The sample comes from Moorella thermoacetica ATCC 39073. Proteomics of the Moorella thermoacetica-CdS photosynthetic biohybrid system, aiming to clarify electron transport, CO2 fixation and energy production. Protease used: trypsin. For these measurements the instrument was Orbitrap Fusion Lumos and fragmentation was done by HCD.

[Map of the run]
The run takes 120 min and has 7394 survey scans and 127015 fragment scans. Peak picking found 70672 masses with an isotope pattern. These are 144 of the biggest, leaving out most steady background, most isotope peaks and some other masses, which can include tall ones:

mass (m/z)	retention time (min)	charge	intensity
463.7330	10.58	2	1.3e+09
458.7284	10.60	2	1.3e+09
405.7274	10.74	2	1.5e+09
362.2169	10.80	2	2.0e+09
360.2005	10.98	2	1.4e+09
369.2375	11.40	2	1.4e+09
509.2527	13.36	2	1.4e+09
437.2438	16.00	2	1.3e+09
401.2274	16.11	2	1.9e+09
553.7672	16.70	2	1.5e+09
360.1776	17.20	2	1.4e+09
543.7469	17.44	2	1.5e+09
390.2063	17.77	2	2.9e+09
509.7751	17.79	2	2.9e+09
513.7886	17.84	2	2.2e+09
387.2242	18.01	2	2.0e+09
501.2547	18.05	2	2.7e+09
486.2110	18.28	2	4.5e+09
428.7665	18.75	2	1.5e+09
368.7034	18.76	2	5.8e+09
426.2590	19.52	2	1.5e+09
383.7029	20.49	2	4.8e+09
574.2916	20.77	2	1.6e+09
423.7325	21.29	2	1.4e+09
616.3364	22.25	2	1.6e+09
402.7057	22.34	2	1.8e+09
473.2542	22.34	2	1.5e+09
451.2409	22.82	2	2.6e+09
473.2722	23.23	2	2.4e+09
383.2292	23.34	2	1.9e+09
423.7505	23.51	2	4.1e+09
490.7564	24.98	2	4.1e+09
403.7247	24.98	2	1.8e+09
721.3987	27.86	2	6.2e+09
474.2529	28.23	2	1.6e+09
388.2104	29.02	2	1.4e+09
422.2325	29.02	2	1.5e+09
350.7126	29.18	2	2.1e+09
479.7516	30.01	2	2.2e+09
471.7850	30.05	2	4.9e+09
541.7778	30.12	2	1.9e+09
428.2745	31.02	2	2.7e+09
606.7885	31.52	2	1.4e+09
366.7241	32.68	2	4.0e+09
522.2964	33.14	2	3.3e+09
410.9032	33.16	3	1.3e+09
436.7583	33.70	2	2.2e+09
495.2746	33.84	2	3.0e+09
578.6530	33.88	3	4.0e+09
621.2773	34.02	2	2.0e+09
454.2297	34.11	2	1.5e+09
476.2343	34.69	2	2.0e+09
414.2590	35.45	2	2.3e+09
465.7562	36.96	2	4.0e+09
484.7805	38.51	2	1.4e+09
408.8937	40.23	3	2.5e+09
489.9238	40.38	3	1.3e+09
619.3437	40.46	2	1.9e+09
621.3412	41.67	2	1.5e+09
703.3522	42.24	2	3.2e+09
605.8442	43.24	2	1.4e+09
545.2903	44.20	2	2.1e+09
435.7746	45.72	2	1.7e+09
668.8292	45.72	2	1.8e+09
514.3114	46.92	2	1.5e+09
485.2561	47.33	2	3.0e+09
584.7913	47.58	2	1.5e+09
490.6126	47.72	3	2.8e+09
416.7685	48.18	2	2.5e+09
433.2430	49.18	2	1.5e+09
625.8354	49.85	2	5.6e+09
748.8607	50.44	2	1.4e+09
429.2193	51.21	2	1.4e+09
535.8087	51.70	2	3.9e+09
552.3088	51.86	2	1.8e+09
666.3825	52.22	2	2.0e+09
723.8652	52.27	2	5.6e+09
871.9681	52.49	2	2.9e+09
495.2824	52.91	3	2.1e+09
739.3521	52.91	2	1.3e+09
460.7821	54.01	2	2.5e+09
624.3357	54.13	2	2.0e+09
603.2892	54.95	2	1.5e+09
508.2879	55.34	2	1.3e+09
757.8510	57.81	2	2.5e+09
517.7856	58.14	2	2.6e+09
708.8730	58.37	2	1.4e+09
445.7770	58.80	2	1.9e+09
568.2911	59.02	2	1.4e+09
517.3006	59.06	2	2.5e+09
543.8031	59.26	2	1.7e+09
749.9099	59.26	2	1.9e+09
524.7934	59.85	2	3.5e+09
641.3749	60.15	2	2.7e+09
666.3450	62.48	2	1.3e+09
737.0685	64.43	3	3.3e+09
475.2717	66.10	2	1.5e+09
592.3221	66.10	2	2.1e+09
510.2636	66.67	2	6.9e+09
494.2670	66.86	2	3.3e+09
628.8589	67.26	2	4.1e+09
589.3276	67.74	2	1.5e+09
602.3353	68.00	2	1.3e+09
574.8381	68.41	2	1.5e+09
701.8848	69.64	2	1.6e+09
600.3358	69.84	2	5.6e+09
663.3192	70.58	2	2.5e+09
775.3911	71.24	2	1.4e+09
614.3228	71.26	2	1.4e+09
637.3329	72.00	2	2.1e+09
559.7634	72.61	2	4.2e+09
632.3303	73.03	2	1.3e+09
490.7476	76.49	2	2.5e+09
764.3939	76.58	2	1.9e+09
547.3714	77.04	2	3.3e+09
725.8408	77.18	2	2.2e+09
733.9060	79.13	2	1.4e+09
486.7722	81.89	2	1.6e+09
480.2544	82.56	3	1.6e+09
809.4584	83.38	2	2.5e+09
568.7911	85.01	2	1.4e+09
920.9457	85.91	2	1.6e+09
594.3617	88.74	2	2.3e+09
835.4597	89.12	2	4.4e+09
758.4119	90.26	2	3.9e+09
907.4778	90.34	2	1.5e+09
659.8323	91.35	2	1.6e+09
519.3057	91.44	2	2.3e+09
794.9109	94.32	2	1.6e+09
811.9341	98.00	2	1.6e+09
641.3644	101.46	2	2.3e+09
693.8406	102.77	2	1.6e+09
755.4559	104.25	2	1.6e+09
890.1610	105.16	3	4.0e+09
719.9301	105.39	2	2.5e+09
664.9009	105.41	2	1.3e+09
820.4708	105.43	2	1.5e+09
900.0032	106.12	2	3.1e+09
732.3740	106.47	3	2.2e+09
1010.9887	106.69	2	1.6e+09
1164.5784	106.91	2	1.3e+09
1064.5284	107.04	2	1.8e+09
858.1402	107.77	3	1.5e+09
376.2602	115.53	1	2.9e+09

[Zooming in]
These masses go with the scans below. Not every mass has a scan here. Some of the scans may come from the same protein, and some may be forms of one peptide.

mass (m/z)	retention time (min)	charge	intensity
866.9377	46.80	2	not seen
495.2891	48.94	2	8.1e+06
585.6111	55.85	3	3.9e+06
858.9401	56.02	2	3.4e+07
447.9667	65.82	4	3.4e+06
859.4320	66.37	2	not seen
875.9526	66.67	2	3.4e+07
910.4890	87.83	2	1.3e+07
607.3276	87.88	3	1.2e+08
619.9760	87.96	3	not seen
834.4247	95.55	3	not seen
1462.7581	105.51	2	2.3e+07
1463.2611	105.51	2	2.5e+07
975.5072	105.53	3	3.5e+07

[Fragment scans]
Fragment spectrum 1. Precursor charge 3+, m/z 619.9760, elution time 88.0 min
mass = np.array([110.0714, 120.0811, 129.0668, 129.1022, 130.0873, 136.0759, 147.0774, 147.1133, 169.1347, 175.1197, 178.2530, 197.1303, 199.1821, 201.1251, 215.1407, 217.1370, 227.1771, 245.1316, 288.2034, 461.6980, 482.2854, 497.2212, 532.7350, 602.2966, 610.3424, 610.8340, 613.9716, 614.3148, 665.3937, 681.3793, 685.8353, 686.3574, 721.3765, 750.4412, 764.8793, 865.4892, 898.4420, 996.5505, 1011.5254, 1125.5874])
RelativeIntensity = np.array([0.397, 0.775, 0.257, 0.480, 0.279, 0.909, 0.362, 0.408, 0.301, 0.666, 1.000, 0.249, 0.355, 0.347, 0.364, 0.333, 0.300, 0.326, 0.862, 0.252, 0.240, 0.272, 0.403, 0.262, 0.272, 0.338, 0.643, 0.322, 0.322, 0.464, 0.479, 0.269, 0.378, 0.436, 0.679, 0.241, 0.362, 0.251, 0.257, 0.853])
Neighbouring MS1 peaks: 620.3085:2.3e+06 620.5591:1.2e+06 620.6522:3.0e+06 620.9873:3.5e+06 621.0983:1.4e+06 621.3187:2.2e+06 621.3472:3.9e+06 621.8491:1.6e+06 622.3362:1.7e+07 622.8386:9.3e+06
Assignment: ESLSAPEVAAAIAQGIHR, carrying a calcium ion in place of two protons (+37.947 Da) at an undetermined site [0.40]
Source protein: Glycerate kinase (Moth_0404, Q2RLF1), if the peptide is right
Ion assignments:
764.8793 y15^2
175.1197 y1
613.9716 prec-18^3
685.8353 y13^2
681.3793 y6
110.0714 imm H
721.3765 y14^2
610.3424 y5
865.4892 y8
482.2854 y4

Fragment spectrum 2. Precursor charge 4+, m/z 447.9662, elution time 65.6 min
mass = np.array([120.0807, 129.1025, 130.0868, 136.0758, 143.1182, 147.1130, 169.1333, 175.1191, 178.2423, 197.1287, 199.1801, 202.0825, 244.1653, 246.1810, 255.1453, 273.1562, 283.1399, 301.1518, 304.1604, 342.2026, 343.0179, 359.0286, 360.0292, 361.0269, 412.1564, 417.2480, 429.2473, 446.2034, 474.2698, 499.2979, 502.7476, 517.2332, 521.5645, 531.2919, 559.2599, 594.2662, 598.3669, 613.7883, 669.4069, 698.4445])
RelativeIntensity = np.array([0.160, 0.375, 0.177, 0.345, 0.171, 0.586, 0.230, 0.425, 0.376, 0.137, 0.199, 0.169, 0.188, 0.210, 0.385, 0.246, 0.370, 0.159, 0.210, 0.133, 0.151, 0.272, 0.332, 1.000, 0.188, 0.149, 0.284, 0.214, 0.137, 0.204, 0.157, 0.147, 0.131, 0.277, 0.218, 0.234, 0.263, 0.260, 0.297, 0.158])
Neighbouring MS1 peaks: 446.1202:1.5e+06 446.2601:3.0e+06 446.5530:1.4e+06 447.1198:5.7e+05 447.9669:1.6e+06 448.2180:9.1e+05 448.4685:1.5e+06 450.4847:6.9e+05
Assignment: unknown

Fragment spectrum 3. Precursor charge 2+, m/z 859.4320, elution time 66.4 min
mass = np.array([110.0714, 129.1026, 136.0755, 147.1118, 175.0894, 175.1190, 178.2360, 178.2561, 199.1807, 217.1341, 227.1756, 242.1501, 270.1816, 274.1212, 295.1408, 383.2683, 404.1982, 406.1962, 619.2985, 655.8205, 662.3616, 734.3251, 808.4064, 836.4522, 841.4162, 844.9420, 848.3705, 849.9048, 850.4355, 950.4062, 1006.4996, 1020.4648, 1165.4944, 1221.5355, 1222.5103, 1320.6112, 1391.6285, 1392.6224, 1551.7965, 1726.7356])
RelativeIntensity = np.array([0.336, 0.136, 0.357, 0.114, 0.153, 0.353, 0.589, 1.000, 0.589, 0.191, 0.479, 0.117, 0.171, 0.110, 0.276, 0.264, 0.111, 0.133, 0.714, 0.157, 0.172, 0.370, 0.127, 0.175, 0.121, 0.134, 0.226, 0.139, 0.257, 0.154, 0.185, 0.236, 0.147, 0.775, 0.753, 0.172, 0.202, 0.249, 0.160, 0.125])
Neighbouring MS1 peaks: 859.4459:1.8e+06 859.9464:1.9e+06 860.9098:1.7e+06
Assignment: LIVGIGGSATN[Deamidated]DGGAGMAR [0.65]
Source protein: Glycerate kinase (Moth_0404, Q2RLF1), if the peptide is right
Ion assignments:
1222.5103 y14
619.2985 y7
199.1807 a2
227.1756 b2
734.3251 y8
175.1190 y1
383.2683 b4
850.4355 prec-18^2
1392.6224 y16
270.1816 internal IVG
950.4062 y10
1165.4944 y13

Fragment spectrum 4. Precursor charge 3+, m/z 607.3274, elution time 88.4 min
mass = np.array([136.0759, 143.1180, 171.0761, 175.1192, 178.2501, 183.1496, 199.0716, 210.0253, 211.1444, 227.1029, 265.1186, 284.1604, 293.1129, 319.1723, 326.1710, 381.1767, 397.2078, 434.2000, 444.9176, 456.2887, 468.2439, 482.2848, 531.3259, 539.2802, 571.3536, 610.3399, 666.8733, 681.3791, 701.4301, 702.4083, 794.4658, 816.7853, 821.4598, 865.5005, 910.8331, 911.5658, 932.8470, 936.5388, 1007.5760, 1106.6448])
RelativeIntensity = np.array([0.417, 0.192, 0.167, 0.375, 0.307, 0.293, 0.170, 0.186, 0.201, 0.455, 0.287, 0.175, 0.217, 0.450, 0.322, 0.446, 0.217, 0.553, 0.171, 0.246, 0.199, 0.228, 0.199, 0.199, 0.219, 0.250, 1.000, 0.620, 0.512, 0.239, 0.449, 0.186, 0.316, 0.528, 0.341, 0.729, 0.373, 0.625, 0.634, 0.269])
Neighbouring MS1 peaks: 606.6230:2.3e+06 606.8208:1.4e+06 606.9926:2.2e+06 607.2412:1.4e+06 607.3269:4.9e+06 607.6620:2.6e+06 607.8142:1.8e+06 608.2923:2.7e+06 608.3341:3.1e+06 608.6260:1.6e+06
Assignment: ESLSAPEVAAAIAQGIHR [0.99]
Source protein: Glycerate kinase (Moth_0404, Q2RLF1)
Ion assignments:
666.8733 y13^2
1007.5760 y10
936.5388 y9
681.3791 y6
865.5005 y8
794.4658 y7
175.1192 y1
326.1710 internal PEV
1106.6448 y11
610.3399 y5
482.2848 y4
397.2078 internal APEV
468.2439 internal PEVAA
539.2802 internal PEVAAA
199.0716 b2-18

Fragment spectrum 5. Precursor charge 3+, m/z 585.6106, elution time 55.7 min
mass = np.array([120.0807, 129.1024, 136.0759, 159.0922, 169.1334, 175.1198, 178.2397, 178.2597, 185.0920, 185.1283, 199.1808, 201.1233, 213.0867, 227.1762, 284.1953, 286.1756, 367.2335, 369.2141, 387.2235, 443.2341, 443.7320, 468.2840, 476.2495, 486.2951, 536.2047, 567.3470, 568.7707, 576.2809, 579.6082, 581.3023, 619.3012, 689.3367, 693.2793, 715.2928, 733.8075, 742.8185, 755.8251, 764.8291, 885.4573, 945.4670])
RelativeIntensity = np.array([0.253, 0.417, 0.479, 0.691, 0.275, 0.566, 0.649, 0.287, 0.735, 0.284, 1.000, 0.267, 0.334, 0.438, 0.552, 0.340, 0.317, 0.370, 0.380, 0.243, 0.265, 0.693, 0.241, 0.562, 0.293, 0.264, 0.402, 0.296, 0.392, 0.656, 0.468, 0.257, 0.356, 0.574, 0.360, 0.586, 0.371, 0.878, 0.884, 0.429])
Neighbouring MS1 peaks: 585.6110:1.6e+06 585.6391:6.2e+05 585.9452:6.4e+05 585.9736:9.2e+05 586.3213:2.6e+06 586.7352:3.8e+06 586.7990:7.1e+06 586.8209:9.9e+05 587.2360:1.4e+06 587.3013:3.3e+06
Assignment: LIVGIGGSATNDGGAGMAR with a calcium ion in place of two protons (+37.947 Da) (unlocalised) [0.40]
Source protein: Glycerate kinase (Moth_0404, Q2RLF1), if the peptide is right
Ion assignments:
199.1808 a2
764.8291 y17^2
715.2928 y16^2
175.1198 y1
619.3012 y7
227.1762 b2
579.6082 prec-18^3
755.8251 y17-18^2

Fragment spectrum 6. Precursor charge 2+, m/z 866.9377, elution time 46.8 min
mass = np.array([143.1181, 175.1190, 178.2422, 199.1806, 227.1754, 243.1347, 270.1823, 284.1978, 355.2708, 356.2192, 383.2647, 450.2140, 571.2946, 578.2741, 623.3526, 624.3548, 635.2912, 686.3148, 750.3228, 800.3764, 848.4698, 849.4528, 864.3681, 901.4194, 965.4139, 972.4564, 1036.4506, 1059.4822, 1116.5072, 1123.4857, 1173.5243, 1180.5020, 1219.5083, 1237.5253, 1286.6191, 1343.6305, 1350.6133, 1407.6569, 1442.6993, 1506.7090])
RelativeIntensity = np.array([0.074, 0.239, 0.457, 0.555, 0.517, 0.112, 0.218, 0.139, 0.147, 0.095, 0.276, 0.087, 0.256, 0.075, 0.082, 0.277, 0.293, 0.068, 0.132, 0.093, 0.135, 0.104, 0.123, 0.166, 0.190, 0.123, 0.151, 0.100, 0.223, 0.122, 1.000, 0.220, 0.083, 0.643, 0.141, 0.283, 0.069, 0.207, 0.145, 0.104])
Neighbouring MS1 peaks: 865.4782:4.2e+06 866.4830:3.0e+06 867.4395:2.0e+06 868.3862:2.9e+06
Assignment: LIVGIGGSATNDGGAGM[Oxidation]AR [0.98]
Source protein: Glycerate kinase (Moth_0404, Q2RLF1)
Ion assignments:
1173.5243 y14-64
1237.5253 y14
199.1806 a2
227.1754 b2
635.2912 y7
1343.6305 y16-64
383.2647 b4
571.2946 y7-64
175.1190 y1
1116.5072 y13-64
1180.5020 y13
270.1823 internal IVG
965.4139 y10
901.4194 y10-64
1036.4506 y11
355.2708 a4
1442.6993 y17-64
1286.6191 y15-64
750.3228 y8
972.4564 y11-64
864.3681 y9
1123.4857 y12
1506.7090 y17
1059.4822 y12-64
450.2140 y4
1219.5083 y14-18
578.2741 y6
1350.6133 y15

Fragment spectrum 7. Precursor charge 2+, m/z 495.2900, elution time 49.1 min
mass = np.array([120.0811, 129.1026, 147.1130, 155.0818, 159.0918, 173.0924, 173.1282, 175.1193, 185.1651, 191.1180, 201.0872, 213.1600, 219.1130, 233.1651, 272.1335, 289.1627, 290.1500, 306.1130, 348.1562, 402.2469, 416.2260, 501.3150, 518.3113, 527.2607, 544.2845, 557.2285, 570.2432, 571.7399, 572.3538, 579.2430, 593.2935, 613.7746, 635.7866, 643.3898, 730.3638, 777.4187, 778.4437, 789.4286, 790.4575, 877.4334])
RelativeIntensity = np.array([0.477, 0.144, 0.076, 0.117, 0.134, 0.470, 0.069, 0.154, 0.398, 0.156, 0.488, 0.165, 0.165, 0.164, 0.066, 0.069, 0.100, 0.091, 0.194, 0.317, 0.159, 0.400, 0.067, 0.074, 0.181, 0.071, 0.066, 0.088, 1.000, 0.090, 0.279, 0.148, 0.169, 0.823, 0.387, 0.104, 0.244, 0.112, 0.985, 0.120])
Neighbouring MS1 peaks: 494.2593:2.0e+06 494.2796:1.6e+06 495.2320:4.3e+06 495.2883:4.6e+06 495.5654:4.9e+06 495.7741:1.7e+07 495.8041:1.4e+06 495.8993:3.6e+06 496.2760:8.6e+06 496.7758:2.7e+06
Assignment: IVIAPDSFK [0.90]
Source protein: Glycerate kinase (Moth_0404, Q2RLF1)
Ion assignments:
120.0811 imm F
185.1651 a2
593.2935 y5
213.1600 b2
129.1026 y1-18
777.4187 y7
147.1130 y1
Further peaks fit a co-eluting peptide: AEFAAVLNR (2+), giving y1 175.1193, b2 201.0872, y2 289.1627, b3 348.1562, y3 402.2469, y4 501.3150, y5 572.3538, y6 643.3898, y7 790.4575

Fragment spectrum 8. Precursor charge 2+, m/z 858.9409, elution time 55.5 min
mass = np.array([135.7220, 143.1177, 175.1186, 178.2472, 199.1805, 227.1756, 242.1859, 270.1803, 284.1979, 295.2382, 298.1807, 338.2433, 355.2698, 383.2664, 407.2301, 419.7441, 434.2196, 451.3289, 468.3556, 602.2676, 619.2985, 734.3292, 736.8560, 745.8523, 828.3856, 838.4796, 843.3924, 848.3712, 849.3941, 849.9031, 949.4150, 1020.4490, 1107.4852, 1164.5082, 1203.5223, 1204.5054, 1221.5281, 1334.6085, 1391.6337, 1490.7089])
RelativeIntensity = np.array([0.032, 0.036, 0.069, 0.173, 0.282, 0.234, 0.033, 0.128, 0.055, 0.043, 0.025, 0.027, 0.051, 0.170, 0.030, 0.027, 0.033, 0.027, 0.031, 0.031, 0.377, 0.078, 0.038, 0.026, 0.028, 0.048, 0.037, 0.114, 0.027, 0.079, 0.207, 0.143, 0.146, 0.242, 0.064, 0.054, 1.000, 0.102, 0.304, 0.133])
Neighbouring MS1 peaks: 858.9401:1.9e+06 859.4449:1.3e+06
Relative to scan 6, this peptide measures about 15.99 Da lighter. Recurring here: scan 6's b2, b4 and y1. Moved by the same mass: scan 6's y4 to 434.2196, y7 to 619.2985, y8 to 734.3292, y9 to 848.3712, y10 to 949.4150.
Assignment: LIVGIGGSATNDGGAGMAR [0.99]
Source protein: Glycerate kinase (Moth_0404, Q2RLF1)
Ion assignments:
1221.5281 y14
619.2985 y7
1391.6337 y16
199.1805 a2
1164.5082 y13
227.1756 b2
949.4150 y10
383.2664 b4
1107.4852 y12
1020.4490 y11
1490.7089 y17
270.1803 internal IVG
848.3712 y9
1334.6085 y15
734.3292 y8
175.1186 y1
1203.5223 y14-18
1204.5054 y14-17
355.2698 a4
736.8560 y17-18^2
434.2196 y4
602.2676 y7-17
745.8523 y17^2

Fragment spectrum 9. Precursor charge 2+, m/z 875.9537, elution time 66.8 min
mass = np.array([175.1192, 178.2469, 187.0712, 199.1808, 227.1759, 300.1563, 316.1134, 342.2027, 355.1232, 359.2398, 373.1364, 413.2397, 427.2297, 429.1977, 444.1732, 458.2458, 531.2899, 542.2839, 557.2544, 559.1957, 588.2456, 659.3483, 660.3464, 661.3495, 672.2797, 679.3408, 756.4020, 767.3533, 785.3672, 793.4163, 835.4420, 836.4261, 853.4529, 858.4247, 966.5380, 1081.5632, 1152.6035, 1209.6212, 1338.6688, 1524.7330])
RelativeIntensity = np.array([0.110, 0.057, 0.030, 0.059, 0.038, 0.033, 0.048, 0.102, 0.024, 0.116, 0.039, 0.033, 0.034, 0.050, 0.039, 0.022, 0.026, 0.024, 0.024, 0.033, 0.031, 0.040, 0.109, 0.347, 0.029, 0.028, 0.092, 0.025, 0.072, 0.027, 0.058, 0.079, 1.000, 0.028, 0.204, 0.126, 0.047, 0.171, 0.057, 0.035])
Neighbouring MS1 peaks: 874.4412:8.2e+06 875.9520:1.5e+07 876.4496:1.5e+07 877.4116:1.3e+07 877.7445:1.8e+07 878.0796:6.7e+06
Assignment: LLDAEGADIPPGAGGLER [0.99]
Source protein: Glycerate kinase (Moth_0404, Q2RLF1)
Ion assignments:
853.4529 y9
966.5380 y10
1209.6212 y13
1081.5632 y11
175.1192 y1
342.2027 b3
756.4020 y8
836.4261 y9-17
785.3672 b8
199.1808 a2
835.4420 y9-18
1338.6688 y14
429.1977 internal LDAE
316.1134 internal DAE
1152.6035 y12
659.3483 y7
373.1364 internal DAEG
227.1759 b2
1524.7330 y16
427.2297 y9^2
413.2397 b4
300.1563 internal LDA
187.0712 internal DA
531.2899 y5
767.3533 b8-18
542.2839 b5

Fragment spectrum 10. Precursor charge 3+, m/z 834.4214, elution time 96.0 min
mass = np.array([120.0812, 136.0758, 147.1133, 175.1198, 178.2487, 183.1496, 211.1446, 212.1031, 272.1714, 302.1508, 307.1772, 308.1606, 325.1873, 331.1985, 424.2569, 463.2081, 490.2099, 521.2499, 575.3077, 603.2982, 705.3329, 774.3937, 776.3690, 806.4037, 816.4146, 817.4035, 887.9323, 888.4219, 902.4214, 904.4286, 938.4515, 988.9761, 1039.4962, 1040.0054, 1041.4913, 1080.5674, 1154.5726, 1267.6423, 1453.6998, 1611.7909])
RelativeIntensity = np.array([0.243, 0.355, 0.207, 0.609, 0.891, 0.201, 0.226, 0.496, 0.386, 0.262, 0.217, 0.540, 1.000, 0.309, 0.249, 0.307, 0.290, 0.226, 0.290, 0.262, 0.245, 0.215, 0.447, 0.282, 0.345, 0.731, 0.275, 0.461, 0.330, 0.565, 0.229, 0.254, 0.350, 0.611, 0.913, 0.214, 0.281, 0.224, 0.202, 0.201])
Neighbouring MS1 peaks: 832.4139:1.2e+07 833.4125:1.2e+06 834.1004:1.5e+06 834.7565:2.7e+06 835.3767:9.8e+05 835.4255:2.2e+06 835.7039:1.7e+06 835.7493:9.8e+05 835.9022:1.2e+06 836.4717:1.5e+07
Assignment: NPLVTTTYGTGELIHQALEAGC[Carbamidomethyl]R [0.99]
Source protein: Glycerate kinase (Moth_0404, Q2RLF1)
Ion assignments:
325.1873 b3
1041.4913 y9
1040.0054 y19^2 isotope
175.1198 y1
904.4286 y8
308.1606 b3-17
212.1031 b2
776.3690 y7
136.0758 imm Y
1039.4962 y19^2
463.2081 y4
806.4037 y15^2
1154.5726 y10
887.9323 y16^2
988.9761 y18^2
424.2569 b4
705.3329 y6
938.4515 y17^2
211.1446 internal PL
521.2499 y9^2
1267.6423 y11
307.1772 b3-18
1453.6998 y13
183.1496 internal PL-28
1611.7909 y15

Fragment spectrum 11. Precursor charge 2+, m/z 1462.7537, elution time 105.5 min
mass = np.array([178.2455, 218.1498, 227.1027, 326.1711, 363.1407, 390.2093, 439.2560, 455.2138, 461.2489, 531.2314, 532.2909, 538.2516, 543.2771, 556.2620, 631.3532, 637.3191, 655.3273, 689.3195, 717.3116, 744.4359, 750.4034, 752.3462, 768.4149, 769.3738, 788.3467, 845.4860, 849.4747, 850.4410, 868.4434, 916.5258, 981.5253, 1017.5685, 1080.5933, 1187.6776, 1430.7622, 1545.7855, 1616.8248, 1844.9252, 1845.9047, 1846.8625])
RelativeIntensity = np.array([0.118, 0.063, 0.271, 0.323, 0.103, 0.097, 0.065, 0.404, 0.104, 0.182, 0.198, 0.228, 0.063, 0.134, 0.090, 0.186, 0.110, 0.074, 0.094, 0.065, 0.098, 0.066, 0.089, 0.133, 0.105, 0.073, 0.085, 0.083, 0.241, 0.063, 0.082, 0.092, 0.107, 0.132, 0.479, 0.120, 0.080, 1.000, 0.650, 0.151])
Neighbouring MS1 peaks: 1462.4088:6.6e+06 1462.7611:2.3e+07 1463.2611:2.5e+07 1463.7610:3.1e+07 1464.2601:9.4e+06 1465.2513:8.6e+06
Assignment: VLPEVETVNVPMADGGEGLTATLVAATGGR [0.99]
Source protein: Glycerate kinase (Moth_0404, Q2RLF1)
Ion assignments:
1844.9252 y20
1430.7622 y16
455.2138 internal PEVE
326.1711 internal PEV
227.1027 internal PE
532.2909 y6
556.2620 internal PEVET
1187.6776 y13
1545.7855 y17
655.3273 internal PEVETV
1080.5933 b10
461.2489 y5
750.4034 b7-18
390.2093 y4
1017.5685 y11
631.3532 y7
768.4149 b7
849.4747 b8-18
981.5253 b9
1616.8248 y18
845.4860 y9
744.4359 y8
439.2560 b4
916.5258 y10

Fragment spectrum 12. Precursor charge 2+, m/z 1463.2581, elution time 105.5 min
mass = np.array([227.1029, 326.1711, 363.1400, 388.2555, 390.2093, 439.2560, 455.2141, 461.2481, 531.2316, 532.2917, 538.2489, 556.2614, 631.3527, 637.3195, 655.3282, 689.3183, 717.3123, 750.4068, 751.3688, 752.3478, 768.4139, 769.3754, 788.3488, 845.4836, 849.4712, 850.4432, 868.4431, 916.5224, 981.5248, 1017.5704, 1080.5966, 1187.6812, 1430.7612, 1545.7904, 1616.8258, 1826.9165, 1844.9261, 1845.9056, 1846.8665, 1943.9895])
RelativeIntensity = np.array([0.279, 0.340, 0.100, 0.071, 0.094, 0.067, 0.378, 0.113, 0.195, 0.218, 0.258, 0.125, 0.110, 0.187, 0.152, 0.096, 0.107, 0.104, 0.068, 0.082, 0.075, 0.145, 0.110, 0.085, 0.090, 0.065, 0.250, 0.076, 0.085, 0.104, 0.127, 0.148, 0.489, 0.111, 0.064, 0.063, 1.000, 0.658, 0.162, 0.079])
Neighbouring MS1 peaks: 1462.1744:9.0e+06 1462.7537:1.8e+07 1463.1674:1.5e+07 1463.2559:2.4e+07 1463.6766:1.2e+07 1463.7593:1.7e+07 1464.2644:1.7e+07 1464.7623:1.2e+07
Assignment: VLPEVETVNVPMADGGEGLTATLVAATGGR selected as M+1 [0.99]
Source protein: Glycerate kinase (Moth_0404, Q2RLF1)
Ion assignments:
1844.9261 y20
1430.7612 y16
455.2141 internal PEVE
326.1711 internal PEV
227.1029 internal PE
655.3282 internal PEVETV
1187.6812 y13
1080.5966 b10
556.2614 internal PEVET
461.2481 y5
1545.7904 y17
631.3527 y7
1017.5704 y11
750.4068 b7-18
390.2093 y4
849.4712 b8-18
981.5248 b9
845.4836 y9
1943.9895 y21
916.5224 y10
768.4139 b7
439.2560 b4
1616.8258 y18
1826.9165 y20-18

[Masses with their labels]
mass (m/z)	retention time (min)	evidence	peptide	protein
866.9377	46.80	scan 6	LIVGIGGSATNDGGAGM[Oxidation]AR	Glycerate kinase (Q2RLF1)
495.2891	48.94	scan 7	IVIAPDSFK	Glycerate kinase (Q2RLF1)
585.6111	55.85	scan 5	LIVGIGGSATNDGGAGMAR plus a calcium ion in place of two protons (+37.947 Da), site not determined (only a guess)	Glycerate kinase (Q2RLF1), if the peptide is right
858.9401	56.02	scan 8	LIVGIGGSATNDGGAGMAR	Glycerate kinase (Q2RLF1)
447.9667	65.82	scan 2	unknown	-
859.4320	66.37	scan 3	LIVGIGGSATN[Deamidated]DGGAGMAR (uncertain)	Glycerate kinase (Q2RLF1), if the peptide is right
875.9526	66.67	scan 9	LLDAEGADIPPGAGGLER	Glycerate kinase (Q2RLF1)
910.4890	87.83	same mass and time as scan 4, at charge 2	ESLSAPEVAAAIAQGIHR	Glycerate kinase (Q2RLF1)
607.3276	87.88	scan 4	ESLSAPEVAAAIAQGIHR	Glycerate kinase (Q2RLF1)
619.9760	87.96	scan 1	ESLSAPEVAAAIAQGIHR + a calcium ion in place of two protons (+37.947 Da) (site open) (only a guess)	Glycerate kinase (Q2RLF1), if the peptide is right
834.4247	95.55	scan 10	NPLVTTTYGTGELIHQALEAGC[Carbamidomethyl]R	Glycerate kinase (Q2RLF1)
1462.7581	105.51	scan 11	VLPEVETVNVPMADGGEGLTATLVAATGGR	Glycerate kinase (Q2RLF1)
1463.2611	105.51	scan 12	VLPEVETVNVPMADGGEGLTATLVAATGGR selected as M+1	Glycerate kinase (Q2RLF1)
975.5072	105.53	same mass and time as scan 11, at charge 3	VLPEVETVNVPMADGGEGLTATLVAATGGR	Glycerate kinase (Q2RLF1)

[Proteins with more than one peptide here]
- Scans 4, 6, 7, 8, 9, 10, 11 and 12: 6 peptides of Glycerate kinase (Moth_0404, Q2RLF1). These scans cover residues 4-60, 106-128, 130-148 and 154-171 of its 381 residues. Scans 1, 3 and 5 may belong here too.